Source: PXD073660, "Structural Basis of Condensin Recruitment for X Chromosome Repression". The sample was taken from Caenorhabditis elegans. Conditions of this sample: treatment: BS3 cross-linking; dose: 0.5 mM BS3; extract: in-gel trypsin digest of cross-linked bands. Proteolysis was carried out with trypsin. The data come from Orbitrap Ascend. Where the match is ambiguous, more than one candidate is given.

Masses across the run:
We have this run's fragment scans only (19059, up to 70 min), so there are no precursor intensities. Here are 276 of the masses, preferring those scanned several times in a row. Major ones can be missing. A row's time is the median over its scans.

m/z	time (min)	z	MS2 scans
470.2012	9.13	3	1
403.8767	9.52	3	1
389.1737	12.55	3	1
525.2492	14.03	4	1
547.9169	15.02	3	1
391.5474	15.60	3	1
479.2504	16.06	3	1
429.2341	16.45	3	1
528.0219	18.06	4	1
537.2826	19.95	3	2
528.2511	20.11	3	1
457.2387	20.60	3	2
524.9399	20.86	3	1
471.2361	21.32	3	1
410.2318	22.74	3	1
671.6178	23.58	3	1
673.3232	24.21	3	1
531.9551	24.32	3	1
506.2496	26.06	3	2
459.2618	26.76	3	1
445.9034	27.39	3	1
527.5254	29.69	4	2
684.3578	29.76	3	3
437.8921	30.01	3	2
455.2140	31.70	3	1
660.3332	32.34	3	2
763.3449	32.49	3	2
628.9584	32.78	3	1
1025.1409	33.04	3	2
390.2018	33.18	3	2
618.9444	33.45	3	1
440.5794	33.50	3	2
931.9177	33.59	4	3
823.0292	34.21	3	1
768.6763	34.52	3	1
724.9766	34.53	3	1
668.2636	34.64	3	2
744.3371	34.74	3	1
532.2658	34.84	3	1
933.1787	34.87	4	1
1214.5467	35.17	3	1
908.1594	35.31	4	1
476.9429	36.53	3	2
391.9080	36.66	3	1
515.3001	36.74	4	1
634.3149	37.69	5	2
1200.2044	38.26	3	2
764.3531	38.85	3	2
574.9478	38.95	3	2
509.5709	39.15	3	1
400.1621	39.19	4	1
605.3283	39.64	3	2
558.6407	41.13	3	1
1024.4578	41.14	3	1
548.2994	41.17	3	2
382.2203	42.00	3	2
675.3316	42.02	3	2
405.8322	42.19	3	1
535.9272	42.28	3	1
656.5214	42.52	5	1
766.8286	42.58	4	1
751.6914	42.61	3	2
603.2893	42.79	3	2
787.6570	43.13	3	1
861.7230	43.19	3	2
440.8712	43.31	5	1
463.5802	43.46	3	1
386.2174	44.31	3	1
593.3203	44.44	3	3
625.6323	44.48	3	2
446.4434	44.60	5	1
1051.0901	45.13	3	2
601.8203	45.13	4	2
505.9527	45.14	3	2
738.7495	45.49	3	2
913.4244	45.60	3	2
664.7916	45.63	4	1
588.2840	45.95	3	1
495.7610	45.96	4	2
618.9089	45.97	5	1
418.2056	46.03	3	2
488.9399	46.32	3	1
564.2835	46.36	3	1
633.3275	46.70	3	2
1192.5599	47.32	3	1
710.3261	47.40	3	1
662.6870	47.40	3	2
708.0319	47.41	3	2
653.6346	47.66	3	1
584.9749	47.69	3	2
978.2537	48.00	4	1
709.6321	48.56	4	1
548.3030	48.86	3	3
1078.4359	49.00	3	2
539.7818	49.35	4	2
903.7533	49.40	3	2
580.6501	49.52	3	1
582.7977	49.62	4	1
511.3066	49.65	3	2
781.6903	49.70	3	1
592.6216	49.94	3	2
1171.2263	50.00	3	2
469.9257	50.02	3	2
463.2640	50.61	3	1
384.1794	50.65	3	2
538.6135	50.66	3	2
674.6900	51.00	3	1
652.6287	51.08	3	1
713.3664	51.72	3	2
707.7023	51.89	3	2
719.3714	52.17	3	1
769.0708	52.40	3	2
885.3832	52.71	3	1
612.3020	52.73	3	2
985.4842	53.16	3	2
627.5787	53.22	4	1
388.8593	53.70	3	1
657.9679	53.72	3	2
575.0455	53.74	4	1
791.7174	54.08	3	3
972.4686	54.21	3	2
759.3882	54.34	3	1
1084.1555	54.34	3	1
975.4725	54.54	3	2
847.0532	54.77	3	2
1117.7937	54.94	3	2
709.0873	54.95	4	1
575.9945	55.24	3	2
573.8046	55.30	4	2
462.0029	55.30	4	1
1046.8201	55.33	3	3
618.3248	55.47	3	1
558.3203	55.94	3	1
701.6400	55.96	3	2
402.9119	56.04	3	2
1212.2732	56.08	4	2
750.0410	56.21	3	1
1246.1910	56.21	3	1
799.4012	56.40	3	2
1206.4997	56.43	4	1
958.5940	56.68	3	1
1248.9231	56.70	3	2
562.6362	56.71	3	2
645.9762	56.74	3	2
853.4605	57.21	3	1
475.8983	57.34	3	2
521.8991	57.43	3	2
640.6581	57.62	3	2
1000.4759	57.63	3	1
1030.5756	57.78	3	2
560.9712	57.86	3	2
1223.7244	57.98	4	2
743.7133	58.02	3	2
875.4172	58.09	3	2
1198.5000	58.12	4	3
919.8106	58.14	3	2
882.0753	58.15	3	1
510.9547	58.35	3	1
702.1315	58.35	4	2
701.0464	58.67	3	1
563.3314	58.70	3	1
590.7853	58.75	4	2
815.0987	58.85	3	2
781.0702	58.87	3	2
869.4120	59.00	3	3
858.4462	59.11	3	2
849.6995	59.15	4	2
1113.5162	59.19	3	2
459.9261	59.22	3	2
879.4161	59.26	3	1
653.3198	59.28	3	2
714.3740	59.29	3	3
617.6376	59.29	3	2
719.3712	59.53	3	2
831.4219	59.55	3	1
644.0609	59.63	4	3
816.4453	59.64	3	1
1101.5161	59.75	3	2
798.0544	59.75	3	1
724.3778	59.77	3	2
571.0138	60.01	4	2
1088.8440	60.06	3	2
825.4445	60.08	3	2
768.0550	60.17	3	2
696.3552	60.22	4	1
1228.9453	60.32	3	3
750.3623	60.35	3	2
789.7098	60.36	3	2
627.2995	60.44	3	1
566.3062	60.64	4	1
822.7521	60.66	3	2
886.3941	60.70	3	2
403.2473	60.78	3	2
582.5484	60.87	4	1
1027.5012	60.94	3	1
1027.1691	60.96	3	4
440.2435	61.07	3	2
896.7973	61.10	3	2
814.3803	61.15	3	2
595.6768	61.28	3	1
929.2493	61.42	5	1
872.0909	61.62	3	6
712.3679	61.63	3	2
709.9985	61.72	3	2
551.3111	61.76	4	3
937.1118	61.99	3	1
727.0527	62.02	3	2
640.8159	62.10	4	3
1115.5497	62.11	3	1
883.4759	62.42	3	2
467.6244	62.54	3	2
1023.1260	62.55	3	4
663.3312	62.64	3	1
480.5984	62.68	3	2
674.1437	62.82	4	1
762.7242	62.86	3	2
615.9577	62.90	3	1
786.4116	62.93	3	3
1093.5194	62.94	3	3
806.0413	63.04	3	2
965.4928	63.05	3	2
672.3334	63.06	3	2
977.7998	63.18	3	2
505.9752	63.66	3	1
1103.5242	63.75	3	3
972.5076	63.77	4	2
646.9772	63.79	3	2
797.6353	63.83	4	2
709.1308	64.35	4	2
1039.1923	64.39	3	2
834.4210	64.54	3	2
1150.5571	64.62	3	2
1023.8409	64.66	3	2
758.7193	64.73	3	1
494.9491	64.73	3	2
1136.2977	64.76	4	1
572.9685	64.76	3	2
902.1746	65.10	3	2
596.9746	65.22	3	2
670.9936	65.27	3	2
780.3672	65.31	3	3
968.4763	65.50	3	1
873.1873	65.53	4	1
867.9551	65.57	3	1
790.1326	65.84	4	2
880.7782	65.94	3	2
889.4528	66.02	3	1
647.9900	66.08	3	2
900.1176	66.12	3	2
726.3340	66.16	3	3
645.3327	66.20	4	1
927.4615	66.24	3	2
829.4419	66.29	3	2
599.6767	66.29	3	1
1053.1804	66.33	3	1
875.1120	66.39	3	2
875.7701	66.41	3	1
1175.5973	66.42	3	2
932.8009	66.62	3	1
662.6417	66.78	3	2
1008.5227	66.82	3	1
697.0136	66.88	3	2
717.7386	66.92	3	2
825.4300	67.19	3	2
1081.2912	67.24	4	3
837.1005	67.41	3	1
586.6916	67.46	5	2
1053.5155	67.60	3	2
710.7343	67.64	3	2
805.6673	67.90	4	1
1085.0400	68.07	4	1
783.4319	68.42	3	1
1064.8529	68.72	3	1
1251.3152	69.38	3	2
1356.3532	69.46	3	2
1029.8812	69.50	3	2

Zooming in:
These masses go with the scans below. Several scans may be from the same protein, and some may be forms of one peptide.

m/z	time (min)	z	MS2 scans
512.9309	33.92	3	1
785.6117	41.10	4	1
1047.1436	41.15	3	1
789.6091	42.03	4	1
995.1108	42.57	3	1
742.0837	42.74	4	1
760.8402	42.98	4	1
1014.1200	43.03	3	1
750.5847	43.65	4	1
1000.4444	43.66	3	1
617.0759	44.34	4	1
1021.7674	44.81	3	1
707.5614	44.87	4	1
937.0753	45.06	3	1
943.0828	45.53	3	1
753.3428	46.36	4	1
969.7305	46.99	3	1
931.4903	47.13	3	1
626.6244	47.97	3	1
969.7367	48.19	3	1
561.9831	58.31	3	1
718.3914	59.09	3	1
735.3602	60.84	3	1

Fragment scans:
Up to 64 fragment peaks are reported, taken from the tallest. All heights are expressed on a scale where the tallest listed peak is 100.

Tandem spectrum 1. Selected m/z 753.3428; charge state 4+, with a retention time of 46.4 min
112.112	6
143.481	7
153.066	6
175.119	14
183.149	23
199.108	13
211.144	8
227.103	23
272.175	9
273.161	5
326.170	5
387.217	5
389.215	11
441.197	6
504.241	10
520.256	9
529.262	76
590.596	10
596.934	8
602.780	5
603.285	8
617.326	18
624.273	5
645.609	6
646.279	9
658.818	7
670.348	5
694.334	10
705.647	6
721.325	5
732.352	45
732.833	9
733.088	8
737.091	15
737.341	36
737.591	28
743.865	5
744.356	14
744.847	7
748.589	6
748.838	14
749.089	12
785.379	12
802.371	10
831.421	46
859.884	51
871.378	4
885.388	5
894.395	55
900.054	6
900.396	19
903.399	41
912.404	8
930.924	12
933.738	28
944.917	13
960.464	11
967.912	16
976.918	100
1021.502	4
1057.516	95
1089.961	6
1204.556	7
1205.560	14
Explained peaks: y1 +R at 175.12, y3 +VD at 389.22, y4 +D at 504.24, y5 +L at 617.33, y6 +D at 732.35, y7 +V at 831.42, y8 +E at 960.46, y9 +P at 1057.52, y9^2+ at 529.26, b7 at 802.37, y9-H2O^2+ at 520.26, p-H2O^4+ at 748.84, p-NH3^4+ at 749.09, internal-PE-CO at 199.11, internal-PE at 227.10, internal-PEV at 326.17, internal-PEVD at 441.20
Best hit: (carb)-RALTSDDDRPYADTDSMPEVDLDVDR [35%]

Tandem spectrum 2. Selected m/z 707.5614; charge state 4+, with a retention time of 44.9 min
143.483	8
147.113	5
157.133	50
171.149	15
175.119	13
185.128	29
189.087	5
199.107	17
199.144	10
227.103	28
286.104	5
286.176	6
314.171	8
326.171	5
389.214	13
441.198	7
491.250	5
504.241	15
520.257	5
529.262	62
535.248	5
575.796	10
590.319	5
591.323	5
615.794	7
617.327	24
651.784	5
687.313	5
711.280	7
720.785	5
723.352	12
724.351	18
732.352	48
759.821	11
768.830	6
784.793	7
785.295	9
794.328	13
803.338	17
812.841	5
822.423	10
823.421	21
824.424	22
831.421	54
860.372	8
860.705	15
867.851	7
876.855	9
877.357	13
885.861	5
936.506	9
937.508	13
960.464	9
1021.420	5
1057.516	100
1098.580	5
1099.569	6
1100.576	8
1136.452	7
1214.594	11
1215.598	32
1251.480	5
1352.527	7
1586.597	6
Explained peaks: y1 +R at 175.12, y3 +VD at 389.21, y4 +D at 504.24, y5 +L at 617.33, y6 +D at 732.35, y7 +V at 831.42, y8 +E at 960.46, y9 +P at 1057.52, y9^2+ at 529.26, b2 +AL at 185.13, b3 +T at 286.18, b14^2+ at 768.83, b16^2+ +SM(ox) at 885.86, y9-H2O^2+ at 520.26, b12-H2O^2+ at 651.78, b14-H2O^2+ at 759.82, b15-H2O^2+ at 803.34, b16-H2O^2+ at 876.86, a2 at 157.13, internal-TS at 189.09, internal-PE-CO at 199.11, internal-PE at 227.10, internal-PEV at 326.17, internal-PEVD at 441.20, b16-H2O^2+ M+1 at 877.36
Best hit: ALTSDDDRPYADTDSM(ox)PEVDLDVDR [90%]

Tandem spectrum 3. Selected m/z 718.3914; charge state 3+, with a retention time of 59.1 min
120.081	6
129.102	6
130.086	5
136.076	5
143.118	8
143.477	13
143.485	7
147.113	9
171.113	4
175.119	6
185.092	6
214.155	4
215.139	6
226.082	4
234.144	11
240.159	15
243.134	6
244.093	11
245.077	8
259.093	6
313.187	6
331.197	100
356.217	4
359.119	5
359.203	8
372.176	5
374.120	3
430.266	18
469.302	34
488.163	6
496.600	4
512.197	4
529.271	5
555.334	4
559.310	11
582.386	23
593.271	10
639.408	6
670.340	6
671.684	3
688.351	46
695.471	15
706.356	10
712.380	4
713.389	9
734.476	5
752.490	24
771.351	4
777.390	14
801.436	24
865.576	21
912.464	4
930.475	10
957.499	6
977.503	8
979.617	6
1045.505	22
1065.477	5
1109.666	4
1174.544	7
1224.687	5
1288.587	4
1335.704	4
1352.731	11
Explained peaks: no assignments
Best hit: unassigned

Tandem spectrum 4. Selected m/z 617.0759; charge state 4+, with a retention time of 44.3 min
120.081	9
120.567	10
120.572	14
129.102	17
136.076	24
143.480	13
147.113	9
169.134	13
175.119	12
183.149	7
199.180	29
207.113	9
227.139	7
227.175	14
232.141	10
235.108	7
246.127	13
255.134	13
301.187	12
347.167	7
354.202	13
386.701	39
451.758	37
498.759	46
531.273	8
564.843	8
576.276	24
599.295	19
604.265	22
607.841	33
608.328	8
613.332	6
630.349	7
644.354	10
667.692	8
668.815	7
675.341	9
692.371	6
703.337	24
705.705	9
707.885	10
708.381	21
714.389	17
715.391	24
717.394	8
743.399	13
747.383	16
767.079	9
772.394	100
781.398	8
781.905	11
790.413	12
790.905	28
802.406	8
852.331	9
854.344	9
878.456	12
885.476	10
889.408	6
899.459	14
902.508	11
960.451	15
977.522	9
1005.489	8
Explained peaks: no assignments
Best hit: none found

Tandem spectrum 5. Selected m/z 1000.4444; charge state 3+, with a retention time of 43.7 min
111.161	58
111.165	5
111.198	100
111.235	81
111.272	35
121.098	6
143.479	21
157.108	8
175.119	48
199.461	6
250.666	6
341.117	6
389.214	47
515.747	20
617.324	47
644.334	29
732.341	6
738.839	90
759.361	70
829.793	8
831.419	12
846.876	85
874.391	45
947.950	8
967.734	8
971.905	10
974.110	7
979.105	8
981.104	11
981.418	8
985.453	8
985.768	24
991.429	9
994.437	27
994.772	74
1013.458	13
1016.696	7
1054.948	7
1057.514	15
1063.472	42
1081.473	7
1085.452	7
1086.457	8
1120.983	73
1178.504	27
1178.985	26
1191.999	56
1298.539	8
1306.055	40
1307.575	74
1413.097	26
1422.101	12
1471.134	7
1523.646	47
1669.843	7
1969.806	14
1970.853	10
Compared with scan 2, the neutral mass is about 172.09 Da heavier. The peaks in common include that scan's y1, y3, y5, y7 and y9. Moved by the same mass, divided by the ion's charge: that scan's b16^2+ to 971.91 (b17^2+ here).
Explained peaks: y1 +R at 175.12, y3 +VD at 389.21, y5 +LD at 617.32, y7 +VD at 831.42, y9 +PE at 1057.51, y11 +SM(diox) at 1307.58, y13 +TD at 1523.65, y18^2+ at 1063.47, y19^2+ +D at 1120.98, y20^2+ +D at 1178.50, y25^2+ at 1422.10, b6 at 644.33, b7 +D at 759.36, b8 +D at 874.39, b9^2+ +R at 515.75, b13^2+ at 738.84, b15^2+ +TD at 846.88, b17^2+ +SM(diox) at 971.91, b21^2+ at 1192.00, b23^2+ +LD at 1306.06, b25^2+ +VD at 1413.10, y1-H2O at 157.11, y18-NH3^2+ at 1054.95, b9-NH3 at 1013.46, p-H2O^3+ at 994.44, p-NH3^3+ at 994.77
Best hit: RALTSDDDRPYADTDSM(diox)PEVDLDVDR [85%]

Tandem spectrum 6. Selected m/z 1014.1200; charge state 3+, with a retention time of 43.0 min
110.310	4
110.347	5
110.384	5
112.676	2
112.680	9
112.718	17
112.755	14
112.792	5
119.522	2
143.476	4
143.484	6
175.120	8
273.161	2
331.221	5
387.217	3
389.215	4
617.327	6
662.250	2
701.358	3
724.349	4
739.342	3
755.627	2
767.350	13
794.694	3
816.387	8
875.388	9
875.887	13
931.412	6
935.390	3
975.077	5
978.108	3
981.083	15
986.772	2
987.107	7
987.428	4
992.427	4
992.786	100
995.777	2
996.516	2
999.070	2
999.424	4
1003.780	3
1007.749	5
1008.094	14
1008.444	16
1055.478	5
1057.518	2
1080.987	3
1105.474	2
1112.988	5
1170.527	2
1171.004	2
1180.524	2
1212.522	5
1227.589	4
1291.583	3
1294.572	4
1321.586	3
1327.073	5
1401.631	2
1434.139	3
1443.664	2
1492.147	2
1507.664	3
Explained peaks: y1 +R at 175.12, y3 +VD at 389.22, y5 +LD at 617.33, y9 at 1057.52, y11 +SM(ox) at 1291.58, y13 +TD at 1507.66, y18^2+ at 1055.48, y19^2+ +D at 1112.99, b6 at 701.36, b7 +D at 816.39, b8 +D at 931.41, b13^2+ at 767.35, b15^2+ +TD at 875.39, b17^2+ +SM(ox) at 992.43, b19^2+ +PE at 1105.47, b21^2+ +VD at 1212.52, y11-CH4SO at 1227.59, y13-CH4SO at 1443.66, y19-CH4SO^2+ at 1080.99, b12-NH3 at 1401.63, p-CH4SO^3+ at 992.79, p-NH3^3+ at 1008.44, b15^2+ M+1 at 875.89
Best hit: (cam)-RALTSDDDRPYADTDSM(ox)PEVDLDVDR [25%] or RALTSD(cam)DDRPYADTDSM(ox)PEVDLDVDR [10%]
These differ only in where the modification sits.

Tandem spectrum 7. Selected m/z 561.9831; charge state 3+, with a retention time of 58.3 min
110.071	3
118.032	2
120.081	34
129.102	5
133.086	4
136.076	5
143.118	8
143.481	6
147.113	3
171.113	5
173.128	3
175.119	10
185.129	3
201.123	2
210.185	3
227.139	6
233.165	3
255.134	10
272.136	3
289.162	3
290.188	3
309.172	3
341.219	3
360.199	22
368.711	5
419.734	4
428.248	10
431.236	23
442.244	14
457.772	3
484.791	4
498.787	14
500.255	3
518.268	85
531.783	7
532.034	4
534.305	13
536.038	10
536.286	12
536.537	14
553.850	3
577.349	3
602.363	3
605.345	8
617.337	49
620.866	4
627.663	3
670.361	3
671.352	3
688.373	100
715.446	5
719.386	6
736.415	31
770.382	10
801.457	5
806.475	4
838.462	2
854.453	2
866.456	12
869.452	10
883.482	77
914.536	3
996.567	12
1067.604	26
Explained peaks: no assignments
Best hit: none found

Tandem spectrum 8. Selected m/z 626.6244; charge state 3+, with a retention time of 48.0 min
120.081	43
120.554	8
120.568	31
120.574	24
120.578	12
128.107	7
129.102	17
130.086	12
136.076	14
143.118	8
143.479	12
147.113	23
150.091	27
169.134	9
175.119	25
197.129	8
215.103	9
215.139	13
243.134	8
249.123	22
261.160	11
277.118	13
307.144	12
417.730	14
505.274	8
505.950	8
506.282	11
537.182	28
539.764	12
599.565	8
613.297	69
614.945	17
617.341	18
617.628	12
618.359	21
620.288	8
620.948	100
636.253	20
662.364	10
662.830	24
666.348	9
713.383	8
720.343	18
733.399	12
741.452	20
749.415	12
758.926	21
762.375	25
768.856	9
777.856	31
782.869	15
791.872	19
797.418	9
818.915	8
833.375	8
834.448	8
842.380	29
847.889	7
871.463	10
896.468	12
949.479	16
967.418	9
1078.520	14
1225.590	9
Explained peaks: no assignments
Best hit: unassigned

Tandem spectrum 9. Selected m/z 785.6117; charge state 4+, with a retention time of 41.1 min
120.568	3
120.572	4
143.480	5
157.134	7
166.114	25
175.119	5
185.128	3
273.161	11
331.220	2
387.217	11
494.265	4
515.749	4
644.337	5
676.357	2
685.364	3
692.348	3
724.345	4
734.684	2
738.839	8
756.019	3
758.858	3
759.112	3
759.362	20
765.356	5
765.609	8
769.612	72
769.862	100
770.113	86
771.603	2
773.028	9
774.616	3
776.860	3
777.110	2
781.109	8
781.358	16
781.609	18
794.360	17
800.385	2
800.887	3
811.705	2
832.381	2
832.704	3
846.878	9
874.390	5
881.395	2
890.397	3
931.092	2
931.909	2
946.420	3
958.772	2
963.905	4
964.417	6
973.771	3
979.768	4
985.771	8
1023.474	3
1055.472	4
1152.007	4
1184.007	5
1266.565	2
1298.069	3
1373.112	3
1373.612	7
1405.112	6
Compared with scan 5, the neutral mass is about 140.11 Da heavier. Recurring here: scan 5's b6, b7, b8, b9^2+, b13^2+, b15^2+ and y1.
Explained peaks: y1 +R at 175.12, y2 +R at 331.22, y2^2+ at 166.11, y4^2+ +VD at 273.16, y6^2+ +LD at 387.22, y8^2+ +VD at 494.27, y12^2+ at 724.35, y14^2+ +TD at 832.38, y18^2+ at 1055.47, y19^3+ +R at 756.02, y20^3+ +D at 794.36, y21^3+ +D at 832.70, b6 at 644.34, b7 +D at 759.36, b8 +D at 874.39, b9^2+ +R at 515.75, b13^2+ at 738.84, b15^2+ +TD at 846.88, b16^2+ +S at 890.40, b17^2+ +M(ox) at 963.91, b21^2+ at 1184.01, b23^2+ +LD at 1298.07, b25^2+ +VD at 1405.11, y12-CH4SO^2+ at 692.35, y14-CH4SO^2+ at 800.39, y18-CH4SO^2+ at 1023.47, b16-H2O^2+ at 881.40, p-CH4SO^4+ at 769.61, p-H2O^4+ at 781.11, p-NH3^4+ at 781.36, p-CH4SO^4+ M+1 at 769.86, p-CH4SO^4+ M+2 at 770.11, p-NH3^4+ M+1 at 781.61, y14-CH4SO^2+ M+1 at 800.89
Best hit: RALTSDDDRPYADTDSM(ox)PEVDLDVDRR [99%]

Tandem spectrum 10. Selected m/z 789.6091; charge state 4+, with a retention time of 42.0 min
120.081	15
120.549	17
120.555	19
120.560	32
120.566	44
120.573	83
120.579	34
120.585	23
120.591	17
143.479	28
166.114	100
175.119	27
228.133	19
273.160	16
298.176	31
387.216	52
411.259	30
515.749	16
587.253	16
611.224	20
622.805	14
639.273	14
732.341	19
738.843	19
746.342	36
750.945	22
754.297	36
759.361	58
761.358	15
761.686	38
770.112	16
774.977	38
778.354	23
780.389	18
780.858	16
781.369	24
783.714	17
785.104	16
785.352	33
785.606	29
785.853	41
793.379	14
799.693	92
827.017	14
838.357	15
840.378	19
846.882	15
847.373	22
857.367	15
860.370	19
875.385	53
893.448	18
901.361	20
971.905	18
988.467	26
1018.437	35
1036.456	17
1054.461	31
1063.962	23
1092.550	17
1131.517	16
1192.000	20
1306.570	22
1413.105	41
Explained peaks: y1 +R at 175.12, y2^2+ +R at 166.11, y4^2+ +VD at 273.16, y6^2+ +LD at 387.22, y12^2+ at 732.34, y14^2+ +TD at 840.38, y20^3+ at 799.69, b7 at 759.36, b9^2+ +DR at 515.75, b13^2+ at 738.84, b15^2+ +TD at 846.88, b17^2+ +SM(diox) at 971.91, b21^2+ at 1192.00, b25^2+ at 1413.11, y18-H2O^2+ at 1054.46, b8-NH3 at 857.37, b15-NH3^2+ at 838.36, p-H2O^4+ at 785.10, p-NH3^4+ at 785.35, p-NH3^4+ M+1 at 785.61, p-NH3^4+ M+2 at 785.85
Best hit: RALTSDDDRPYADTDSM(diox)PEVDLDVDRR [40%]

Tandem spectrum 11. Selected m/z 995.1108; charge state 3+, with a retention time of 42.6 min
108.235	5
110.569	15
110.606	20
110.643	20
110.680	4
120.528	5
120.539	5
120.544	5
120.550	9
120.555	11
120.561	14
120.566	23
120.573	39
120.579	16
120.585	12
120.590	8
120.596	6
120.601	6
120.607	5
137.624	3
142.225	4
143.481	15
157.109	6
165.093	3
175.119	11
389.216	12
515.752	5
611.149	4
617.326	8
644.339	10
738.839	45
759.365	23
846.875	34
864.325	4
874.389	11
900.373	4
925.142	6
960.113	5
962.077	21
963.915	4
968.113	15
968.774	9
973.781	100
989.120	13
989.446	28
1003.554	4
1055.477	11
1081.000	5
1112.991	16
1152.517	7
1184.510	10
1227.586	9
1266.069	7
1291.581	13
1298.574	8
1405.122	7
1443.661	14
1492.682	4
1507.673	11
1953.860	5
Against scan 2, the neutral mass is about 156.09 Da heavier. Recurring here: that scan's y1, y3 and y5. Shifted by that mass, divided by the ion's charge: scan 2's b14^2+ to 846.88 (b15^2+ here), b16^2+ to 963.92 (b17^2+ here).
Explained peaks: y1 +R at 175.12, y3 +VD at 389.22, y5 +LD at 617.33, y11 at 1291.58, y13 +TD at 1507.67, y17 at 1953.86, y18^2+ +R at 1055.48, y19^2+ +D at 1112.99, b6 at 644.34, b7 +D at 759.37, b8 +D at 874.39, b9^2+ +R at 515.75, b13^2+ at 738.84, b15^2+ +TD at 846.88, b17^2+ +SM(ox) at 963.92, b25^2+ at 1405.12, y1-H2O at 157.11, y11-CH4SO at 1227.59, y13-CH4SO at 1443.66, p-CH4SO^3+ at 973.78, p-H2O^3+ at 989.12, p-NH3^3+ at 989.45
Best hit: RALTSDDDRPYADTDSM(ox)PEVDLDVDR [90%]

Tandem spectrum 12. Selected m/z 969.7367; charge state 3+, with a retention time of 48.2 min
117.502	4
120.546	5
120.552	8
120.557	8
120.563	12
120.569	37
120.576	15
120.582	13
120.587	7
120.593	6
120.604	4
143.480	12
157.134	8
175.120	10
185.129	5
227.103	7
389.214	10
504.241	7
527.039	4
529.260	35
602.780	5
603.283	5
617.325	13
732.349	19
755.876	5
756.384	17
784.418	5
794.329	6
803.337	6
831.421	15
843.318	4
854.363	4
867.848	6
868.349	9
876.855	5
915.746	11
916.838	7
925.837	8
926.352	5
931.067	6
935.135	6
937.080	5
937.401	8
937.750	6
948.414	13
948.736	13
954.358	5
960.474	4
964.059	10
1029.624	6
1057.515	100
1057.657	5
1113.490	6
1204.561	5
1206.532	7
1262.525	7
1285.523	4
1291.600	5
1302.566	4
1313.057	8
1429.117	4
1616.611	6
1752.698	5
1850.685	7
Against scan 2, this peptide measures about 79.97 Da heavier. Recurring here: that scan's y3, y4, y5, y6, y7, y8, y9 and y9^2+. Moved by the same mass, divided by the ion's charge: scan 2's b16^2+ to 925.84.
Explained peaks: y1 +R at 175.12, y3 +VD at 389.21, y4 +D at 504.24, y5 +L at 617.33, y6 +D at 732.35, y7 +V at 831.42, y8 +E at 960.47, y9 +P at 1057.52, y9^2+ at 529.26, y10 +M(ox) at 1204.56, y10^2+ at 602.78, y11 +S at 1291.60, b2 +AL at 185.13, b8 at 954.36, b11 +PYA at 1285.52, b14 +DTD at 1616.61, b16 +SM(ox) at 1850.69, b16^2+ at 925.84, y22-H3PO4^2+ at 1262.53, y23-H3PO4^2+ at 1313.06, b12-H3PO4 at 1302.57, b15-H3PO4^2+ at 803.34, b15-H2O^2+ at 843.32, b16-H3PO4 at 1752.70, b16-H3PO4^2+ at 876.86, b16-H2O^2+ at 916.84, a2 at 157.13, p-H3PO4^3+ at 937.08, p-NH3^3+ at 964.06, internal-PE at 227.10, y10^2+ M+1 at 603.28
Best hit: ALTS(ph)DDDRPYADTDSM(ox)PEVDLDVDR [85%] or ALT(ph)SDDDRPYADTDSM(ox)PEVDLDVDR [10%]
These differ only in where the modification sits.

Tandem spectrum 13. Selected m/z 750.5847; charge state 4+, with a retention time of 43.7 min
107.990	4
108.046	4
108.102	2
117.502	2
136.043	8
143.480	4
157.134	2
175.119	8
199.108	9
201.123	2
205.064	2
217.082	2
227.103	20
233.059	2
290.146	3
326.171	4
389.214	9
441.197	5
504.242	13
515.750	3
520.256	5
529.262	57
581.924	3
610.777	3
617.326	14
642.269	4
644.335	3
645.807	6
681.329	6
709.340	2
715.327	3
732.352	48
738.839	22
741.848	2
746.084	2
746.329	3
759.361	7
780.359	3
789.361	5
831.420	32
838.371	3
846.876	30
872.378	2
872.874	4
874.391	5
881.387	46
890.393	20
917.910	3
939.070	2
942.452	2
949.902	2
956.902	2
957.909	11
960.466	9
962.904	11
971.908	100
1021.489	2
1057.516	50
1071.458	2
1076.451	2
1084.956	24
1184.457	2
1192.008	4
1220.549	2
Same neutral mass as scan 5, at another charge and at about the same time. Shared peaks include scan 5's b15^2+, b17^2+, b21^2+, y1, y3, y5, y7 and y9.
Explained peaks: y1 +R at 175.12, y2 +D at 290.15, y3 +V at 389.21, y4 +D at 504.24, y5 +L at 617.33, y6 +D at 732.35, y7 +V at 831.42, y8 +E at 960.47, y9 +P at 1057.52, y9^2+ at 529.26, y10 +M(diox) at 1220.55, y10^2+ at 610.78, b6 at 644.34, b7 +D at 759.36, b8 +D at 874.39, b9^2+ +R at 515.75, b11^2+ +PY at 645.81, b12^2+ +A at 681.33, b13^2+ +D at 738.84, b14^2+ +T at 789.36, b15^2+ +D at 846.88, b16^2+ +S at 890.39, b17^2+ +M(diox) at 971.91, b19^2+ +PE at 1084.96, b21^2+ +VD at 1192.01, y6-NH3 at 715.33, y8-H2O at 942.45, y9-H2O^2+ at 520.26, b14-H2O^2+ at 780.36, b15-NH3^2+ at 838.37, b16-H2O^2+ at 881.39, b17-H2O^2+ at 962.90, b19-NH3^2+ at 1076.45, p-H2O^4+ at 746.08, p-NH3^4+ at 746.33, internal-PE-CO at 199.11, internal-DT at 217.08, internal-PE at 227.10, internal-PEV at 326.17, internal-PEVD at 441.20
Best hit: RALTSDDDRPYADTDSM(diox)PEVDLDVDR [90%]

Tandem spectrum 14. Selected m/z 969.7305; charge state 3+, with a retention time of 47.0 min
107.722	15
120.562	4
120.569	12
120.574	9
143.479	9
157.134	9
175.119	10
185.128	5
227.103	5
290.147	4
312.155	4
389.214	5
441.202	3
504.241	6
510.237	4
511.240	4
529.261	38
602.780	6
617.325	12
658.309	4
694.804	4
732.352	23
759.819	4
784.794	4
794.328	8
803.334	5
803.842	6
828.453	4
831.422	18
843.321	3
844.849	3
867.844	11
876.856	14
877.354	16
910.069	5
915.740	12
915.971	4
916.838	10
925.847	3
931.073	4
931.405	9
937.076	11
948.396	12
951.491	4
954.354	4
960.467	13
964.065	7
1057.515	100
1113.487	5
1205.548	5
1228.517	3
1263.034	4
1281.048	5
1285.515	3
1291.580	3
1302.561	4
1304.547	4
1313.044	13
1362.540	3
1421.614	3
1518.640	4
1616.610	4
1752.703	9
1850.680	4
The same precursor as scan 12. Recurring here: that scan's y5, y6, y7, y8, y9, y9^2+, y10^2+ and y11.
Explained peaks: y1 +R at 175.12, y2 +D at 290.15, y3 +V at 389.21, y4 +D at 504.24, y5 +L at 617.33, y6 +D at 732.35, y7 +V at 831.42, y8 +E at 960.47, y9 +P at 1057.52, y9^2+ at 529.26, y10^2+ +M(ox) at 602.78, y11 +S at 1291.58, b2 +AL at 185.13, b8 at 954.35, b11 +PYA at 1285.52, b14 +DTD at 1616.61, b16 +SM(ox) at 1850.68, b16^2+ at 925.85, y12-H2O^2+ at 694.80, y23-H3PO4^2+ at 1313.04, b12-H3PO4 at 1302.56, b14-H3PO4 at 1518.64, b14-H3PO4^2+ at 759.82, b15-H3PO4^2+ at 803.33, b15-H2O^2+ at 843.32, b16-H3PO4 at 1752.70, b16-H3PO4^2+ at 876.86, b16-H2O^2+ at 916.84, a2 at 157.13, p-H3PO4^3+ at 937.08, p-CH4SO^3+ at 948.40, p-NH3^3+ at 964.07, internal-PE at 227.10, internal-PEVD at 441.20, b15-H3PO4^2+ M+1 at 803.84, b16-H3PO4^2+ M+1 at 877.35
Best hit: ALTS(ph)DDDRPYADTDSM(ox)PEVDLDVDR [50%] or ALT(ph)SDDDRPYADTDSM(ox)PEVDLDVDR [45%]
These differ only in where the modification sits.

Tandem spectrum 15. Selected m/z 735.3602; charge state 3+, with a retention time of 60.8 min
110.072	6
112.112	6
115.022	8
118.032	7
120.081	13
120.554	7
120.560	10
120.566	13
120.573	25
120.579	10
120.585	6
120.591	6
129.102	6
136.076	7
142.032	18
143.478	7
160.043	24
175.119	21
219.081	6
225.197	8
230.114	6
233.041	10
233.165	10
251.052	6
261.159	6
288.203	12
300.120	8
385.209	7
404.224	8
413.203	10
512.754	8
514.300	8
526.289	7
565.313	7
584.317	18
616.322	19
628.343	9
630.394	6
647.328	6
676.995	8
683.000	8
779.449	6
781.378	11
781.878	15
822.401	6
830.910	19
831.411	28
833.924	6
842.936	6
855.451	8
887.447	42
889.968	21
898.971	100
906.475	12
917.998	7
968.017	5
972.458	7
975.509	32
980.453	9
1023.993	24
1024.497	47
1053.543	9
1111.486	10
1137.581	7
Explained peaks: no assignments
Best hit: unassigned

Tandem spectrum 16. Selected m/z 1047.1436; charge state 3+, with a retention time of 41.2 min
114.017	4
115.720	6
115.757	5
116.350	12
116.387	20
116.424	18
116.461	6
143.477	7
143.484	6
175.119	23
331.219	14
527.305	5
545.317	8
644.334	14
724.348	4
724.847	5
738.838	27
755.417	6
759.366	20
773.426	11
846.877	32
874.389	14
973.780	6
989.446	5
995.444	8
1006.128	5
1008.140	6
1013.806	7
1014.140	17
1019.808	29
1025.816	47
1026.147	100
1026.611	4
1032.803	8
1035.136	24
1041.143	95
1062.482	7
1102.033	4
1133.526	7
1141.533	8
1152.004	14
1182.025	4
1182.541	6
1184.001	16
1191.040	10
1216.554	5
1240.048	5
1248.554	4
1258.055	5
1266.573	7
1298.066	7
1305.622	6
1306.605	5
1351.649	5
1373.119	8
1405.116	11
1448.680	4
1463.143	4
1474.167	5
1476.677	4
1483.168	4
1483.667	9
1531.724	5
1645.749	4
Same neutral mass as scan 9, at another charge and at about the same time. The peaks in common include that scan's b13^2+, b15^2+, b21^2+, b23^2+, b25^2+, y1, y2 and y12^2+.
Explained peaks: y1 +R at 175.12, y2 +R at 331.22, y4 +VD at 545.32, y6 +LD at 773.43, y12^2+ at 724.35, y19^2+ at 1133.53, y20^2+ +D at 1191.04, y21^2+ +D at 1248.55, b6 at 644.33, b7 +D at 759.37, b8 +D at 874.39, b13 at 1476.68, b13^2+ at 738.84, b15^2+ +TD at 846.88, b21^2+ at 1184.00, b23^2+ +LD at 1298.07, b25^2+ +VD at 1405.12, b26^2+ +R at 1483.17, y4-H2O at 527.31, y6-H2O at 755.42, y14-H2O at 1645.75, y20-H2O^2+ at 1182.03, y20-NH3^2+ at 1182.54, y21-CH4SO^2+ at 1216.55, y21-NH3^2+ at 1240.05, y26-NH3^2+ at 1483.67, b26-H2O^2+ at 1474.17, a13 at 1448.68, p-CH4SO^3+ at 1025.82, p-H2O^3+ at 1041.14, y12^2+ M+1 at 724.85, p-CH4SO^3+ M+1 at 1026.15
Best hit: RALTSDDDRPYADTDSM(ox)PEVDLDVDRR [90%]

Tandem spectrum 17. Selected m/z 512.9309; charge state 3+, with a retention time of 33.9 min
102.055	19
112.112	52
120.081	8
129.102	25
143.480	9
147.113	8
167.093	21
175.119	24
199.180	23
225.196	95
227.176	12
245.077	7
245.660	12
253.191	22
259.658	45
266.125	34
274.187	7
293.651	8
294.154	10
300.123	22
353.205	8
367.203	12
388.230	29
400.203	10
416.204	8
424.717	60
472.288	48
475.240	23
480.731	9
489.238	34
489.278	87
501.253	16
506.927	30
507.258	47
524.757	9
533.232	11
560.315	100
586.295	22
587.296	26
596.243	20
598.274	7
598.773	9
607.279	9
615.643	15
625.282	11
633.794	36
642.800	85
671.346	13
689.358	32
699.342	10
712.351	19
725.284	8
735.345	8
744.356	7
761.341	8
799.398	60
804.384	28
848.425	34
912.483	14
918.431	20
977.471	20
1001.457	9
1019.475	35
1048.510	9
Explained peaks: no assignments
Best hit: not identified

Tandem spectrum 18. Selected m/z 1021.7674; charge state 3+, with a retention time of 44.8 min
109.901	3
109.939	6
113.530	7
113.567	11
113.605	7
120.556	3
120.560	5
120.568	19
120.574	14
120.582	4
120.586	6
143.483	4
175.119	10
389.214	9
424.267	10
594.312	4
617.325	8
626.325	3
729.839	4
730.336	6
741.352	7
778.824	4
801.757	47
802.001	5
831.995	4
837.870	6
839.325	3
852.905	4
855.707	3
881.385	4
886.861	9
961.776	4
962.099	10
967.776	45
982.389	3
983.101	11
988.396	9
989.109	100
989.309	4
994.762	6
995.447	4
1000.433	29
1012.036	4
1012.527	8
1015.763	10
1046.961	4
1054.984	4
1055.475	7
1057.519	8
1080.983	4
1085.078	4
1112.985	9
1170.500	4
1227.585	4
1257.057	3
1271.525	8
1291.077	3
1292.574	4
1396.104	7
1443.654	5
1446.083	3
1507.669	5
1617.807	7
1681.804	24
Relative to scan 11, this peptide measures about 79.97 Da heavier. Shared peaks include scan 11's y1, y3, y5, y13, y18^2+ and y19^2+. Shifted by that mass, divided by the ion's charge: scan 11's b7 to 839.33, b13^2+ to 778.82, b15^2+ to 886.86.
Explained peaks: y1 +R at 175.12, y3 +VD at 389.21, y5 +LD at 617.33, y9 at 1057.52, y13 at 1507.67, y18^2+ at 1055.48, y19^2+ +D at 1112.99, y20^2+ +D at 1170.50, y22^2+ +SD at 1271.53, b7 at 839.33, b13^2+ at 778.82, b15^2+ +TD at 886.86, y11-CH4SO at 1227.59, y13-CH4SO at 1443.65, y18-NH3^2+ at 1046.96, y19-CH4SO^2+ at 1080.98, b4-H3PO4 at 424.27, b6-H3PO4 at 626.33, b7-H3PO4 at 741.35, b13-H3PO4^2+ at 729.84, b15-H3PO4^2+ at 837.87, b16-H3PO4^2+ at 881.39, b25-H3PO4^2+ at 1396.10, p-H3PO4^3+ at 989.11, p-CH4SO^3+ at 1000.43, p-H2O^3+ at 1015.76, b13-H3PO4^2+ M+1 at 730.34
Best hit: RALT(ph)SDDDRPYADTDSM(ox)PEVDLDVDR [75%] or RALTS(ph)DDDRPYADTDSM(ox)PEVDLDVDR [10%]
These differ only in where the modification sits.

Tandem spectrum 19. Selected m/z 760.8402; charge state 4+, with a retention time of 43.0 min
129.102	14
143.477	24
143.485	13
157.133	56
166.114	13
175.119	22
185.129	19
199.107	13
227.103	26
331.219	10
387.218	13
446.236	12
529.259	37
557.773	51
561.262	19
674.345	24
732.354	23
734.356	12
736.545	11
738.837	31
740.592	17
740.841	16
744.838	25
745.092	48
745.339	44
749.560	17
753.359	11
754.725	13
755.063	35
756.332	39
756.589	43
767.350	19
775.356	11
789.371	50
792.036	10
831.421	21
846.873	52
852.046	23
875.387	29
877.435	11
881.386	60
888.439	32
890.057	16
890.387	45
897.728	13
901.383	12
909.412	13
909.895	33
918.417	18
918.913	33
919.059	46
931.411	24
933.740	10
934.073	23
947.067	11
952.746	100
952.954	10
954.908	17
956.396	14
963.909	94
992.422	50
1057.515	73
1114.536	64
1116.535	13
Explained peaks: no assignments
Best hit: unknown

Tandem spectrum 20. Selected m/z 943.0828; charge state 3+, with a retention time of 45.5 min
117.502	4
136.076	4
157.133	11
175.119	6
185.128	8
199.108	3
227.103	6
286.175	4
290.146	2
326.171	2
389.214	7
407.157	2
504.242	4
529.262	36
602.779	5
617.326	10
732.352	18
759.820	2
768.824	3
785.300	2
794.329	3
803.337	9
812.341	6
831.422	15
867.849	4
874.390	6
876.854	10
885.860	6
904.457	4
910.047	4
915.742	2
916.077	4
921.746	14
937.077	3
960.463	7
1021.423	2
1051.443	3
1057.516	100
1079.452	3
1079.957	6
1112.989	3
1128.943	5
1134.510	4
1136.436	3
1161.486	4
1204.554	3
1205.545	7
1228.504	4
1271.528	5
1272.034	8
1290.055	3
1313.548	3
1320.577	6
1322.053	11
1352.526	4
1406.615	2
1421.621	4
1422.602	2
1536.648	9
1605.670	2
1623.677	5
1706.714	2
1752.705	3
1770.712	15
Same neutral mass as scan 2, at another charge. The peaks in common include scan 2's y3, y4, y5, y6, y7, y8, y9 and y9^2+.
Explained peaks: y1 +R at 175.12, y2 +D at 290.15, y3 +V at 389.21, y4 +D at 504.24, y5 +L at 617.33, y6 +D at 732.35, y7 +V at 831.42, y8 +E at 960.46, y9 +P at 1057.52, y9^2+ at 529.26, y10 +M(ox) at 1204.55, y10^2+ at 602.78, y12 +DS at 1406.62, y19^2+ at 1112.99, y22^2+ +SDD at 1271.53, y23^2+ +T at 1322.05, b2 +AL at 185.13, b3 +T at 286.18, b8 at 874.39, b10 +PY at 1134.51, b11 +A at 1205.55, b12 +D at 1320.58, b13 +T at 1421.62, b14 +D at 1536.65, b14^2+ at 768.82, b15 +S at 1623.68, b15^2+ at 812.34, b16 +M(ox) at 1770.71, b16^2+ at 885.86, y20-H2O^2+ at 1161.49, y23-CH4SO^2+ at 1290.06, y23-NH3^2+ at 1313.55, b14-H2O^2+ at 759.82, b15-H2O at 1605.67, b15-H2O^2+ at 803.34, b16-CH4SO at 1706.71, b16-H2O at 1752.71, b16-H2O^2+ at 876.85, a2 at 157.13, p-CH4SO^3+ at 921.75, p-H2O^3+ at 937.08, internal-PE-CO at 199.11, internal-PE at 227.10, internal-PEV at 326.17, immonium Y at 136.08, y22^2+ M+1 at 1272.03
Best hit: ALTSDDDRPYADTDSM(ox)PEVDLDVDR [99%]

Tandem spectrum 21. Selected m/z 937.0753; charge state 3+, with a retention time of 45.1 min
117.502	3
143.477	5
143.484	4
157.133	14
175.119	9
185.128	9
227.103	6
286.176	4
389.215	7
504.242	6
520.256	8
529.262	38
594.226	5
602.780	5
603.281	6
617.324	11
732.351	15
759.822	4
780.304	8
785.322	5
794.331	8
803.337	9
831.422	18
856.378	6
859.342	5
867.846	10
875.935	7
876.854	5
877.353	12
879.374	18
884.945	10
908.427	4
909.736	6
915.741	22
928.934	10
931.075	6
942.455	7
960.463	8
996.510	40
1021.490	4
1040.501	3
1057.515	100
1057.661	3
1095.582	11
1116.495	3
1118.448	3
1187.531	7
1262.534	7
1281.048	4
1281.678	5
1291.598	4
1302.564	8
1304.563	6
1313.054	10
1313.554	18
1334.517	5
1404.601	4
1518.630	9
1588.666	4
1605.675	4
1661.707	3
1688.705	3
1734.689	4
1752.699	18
Explained peaks: y1 +R at 175.12, y3 +VD at 389.22, y4 +D at 504.24, y5 +L at 617.32, y6 +D at 732.35, y7 +V at 831.42, y8 +E at 960.46, y9 +P at 1057.52, y9^2+ at 529.26, y10^2+ +M(ox) at 602.78, y22^2+ at 1262.53, y23^2+ +T at 1313.05, b2 +AL at 185.13, b3 +T at 286.18, b8 at 856.38, b10 +PY at 1116.50, b11 +A at 1187.53, b12 +D at 1302.56, b14 +TD at 1518.63, b14^2+ at 759.82, b15 +S at 1605.68, b15^2+ at 803.34, b16 +M(ox) at 1752.70, b16^2+ at 876.85, y8-H2O at 942.46, y9-H2O^2+ at 520.26, y23-CH4SO^2+ at 1281.05, b15-H2O^2+ at 794.33, b16-CH4SO at 1688.71, b16-H2O at 1734.69, b16-H2O^2+ at 867.85, a2 at 157.13, p-CH4SO^3+ at 915.74, p-H2O^3+ at 931.08, internal-PE at 227.10, y10^2+ M+1 at 603.28, y23^2+ M+1 at 1313.55
Best hit: ALTS(-h2o)DDDRPYADTDSM(ox)PEVDLDVDR [25%] or ALTSDDD(-h2o)RPYADTDSM(ox)PEVDLDVDR [20%] or ALTSD(-h2o)DDRPYADTDSM(ox)PEVDLDVDR [20%] or ALTSDD(-h2o)DRPYADTDSM(ox)PEVDLDVDR [20%]
These differ only in where the modification sits.

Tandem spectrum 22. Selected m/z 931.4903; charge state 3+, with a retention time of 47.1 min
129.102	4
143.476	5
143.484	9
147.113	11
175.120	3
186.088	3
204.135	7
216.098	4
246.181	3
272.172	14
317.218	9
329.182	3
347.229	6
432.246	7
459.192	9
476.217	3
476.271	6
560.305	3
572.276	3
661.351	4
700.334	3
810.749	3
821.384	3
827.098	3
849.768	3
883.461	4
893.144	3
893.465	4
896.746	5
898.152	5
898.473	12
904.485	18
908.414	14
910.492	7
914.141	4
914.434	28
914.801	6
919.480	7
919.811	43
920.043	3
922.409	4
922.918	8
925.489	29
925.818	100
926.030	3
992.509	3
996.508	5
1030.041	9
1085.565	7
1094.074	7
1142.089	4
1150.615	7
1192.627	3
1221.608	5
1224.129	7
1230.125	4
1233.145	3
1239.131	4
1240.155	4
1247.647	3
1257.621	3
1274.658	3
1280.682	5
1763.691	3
Explained peaks: no assignments
Best hit: no peptide assigned

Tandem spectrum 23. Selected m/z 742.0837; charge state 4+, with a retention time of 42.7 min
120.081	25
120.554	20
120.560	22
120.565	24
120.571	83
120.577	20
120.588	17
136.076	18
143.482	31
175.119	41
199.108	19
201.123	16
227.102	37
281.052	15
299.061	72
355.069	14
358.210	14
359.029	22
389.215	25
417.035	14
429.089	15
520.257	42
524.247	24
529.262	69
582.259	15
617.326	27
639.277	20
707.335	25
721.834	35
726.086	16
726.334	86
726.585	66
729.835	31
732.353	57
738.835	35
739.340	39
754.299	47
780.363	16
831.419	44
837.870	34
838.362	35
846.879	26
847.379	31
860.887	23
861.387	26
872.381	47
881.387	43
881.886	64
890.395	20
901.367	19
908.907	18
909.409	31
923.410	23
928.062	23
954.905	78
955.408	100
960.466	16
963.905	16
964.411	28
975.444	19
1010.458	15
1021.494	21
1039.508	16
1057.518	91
Explained peaks: no assignments
Best hit: not identified

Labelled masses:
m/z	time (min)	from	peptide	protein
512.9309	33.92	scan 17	unknown	-
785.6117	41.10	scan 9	RALTSDDDRPYADTDSM(ox)PEVDLDVDRR	dpy-27
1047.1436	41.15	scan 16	RALTSDDDRPYADTDSM(ox)PEVDLDVDRR	dpy-27
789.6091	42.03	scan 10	RALTSDDDRPYADTDSM(diox)PEVDLDVDRR (only a guess)	dpy-27, if the peptide is right
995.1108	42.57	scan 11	RALTSDDDRPYADTDSM(ox)PEVDLDVDR	dpy-27
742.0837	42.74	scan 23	unknown	-
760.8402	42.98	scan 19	unknown	-
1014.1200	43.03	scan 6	(cam)-RALTSDDDRPYADTDSM(ox)PEVDLDVDR (only a guess)	dpy-27, if the peptide is right
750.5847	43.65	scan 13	RALTSDDDRPYADTDSM(diox)PEVDLDVDR	dpy-27
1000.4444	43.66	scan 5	RALTSDDDRPYADTDSM(diox)PEVDLDVDR	dpy-27
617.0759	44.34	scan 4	unknown	-
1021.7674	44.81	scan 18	RALT(ph)SDDDRPYADTDSM(ox)PEVDLDVDR (site uncertain)	dpy-27
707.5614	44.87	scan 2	ALTSDDDRPYADTDSM(ox)PEVDLDVDR	dpy-27
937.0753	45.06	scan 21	ALTS(-h2o)DDDRPYADTDSM(ox)PEVDLDVDR (site uncertain)	dpy-27
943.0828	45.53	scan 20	ALTSDDDRPYADTDSM(ox)PEVDLDVDR	dpy-27
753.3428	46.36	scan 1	(carb)-RALTSDDDRPYADTDSMPEVDLDVDR (only a guess)	dpy-27, if the peptide is right
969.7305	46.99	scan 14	ALTS(ph)DDDRPYADTDSM(ox)PEVDLDVDR (site uncertain)	dpy-27
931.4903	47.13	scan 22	unknown	-
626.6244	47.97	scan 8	unknown	-
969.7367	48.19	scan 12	ALTS(ph)DDDRPYADTDSM(ox)PEVDLDVDR (site uncertain)	dpy-27
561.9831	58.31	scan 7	unknown	-
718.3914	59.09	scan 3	unknown	-
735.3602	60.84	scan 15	unknown	-

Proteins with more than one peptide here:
- Scans 2, 5, 9, 11, 12, 13, 14, 16, 18, 20 and 21: 3 peptides of Chromosome condensation protein dpy-27 (dpy-27, P48996). These scans cover residues 7-33 of its 1469 residues. Scans 1, 6 and 10 may belong here too.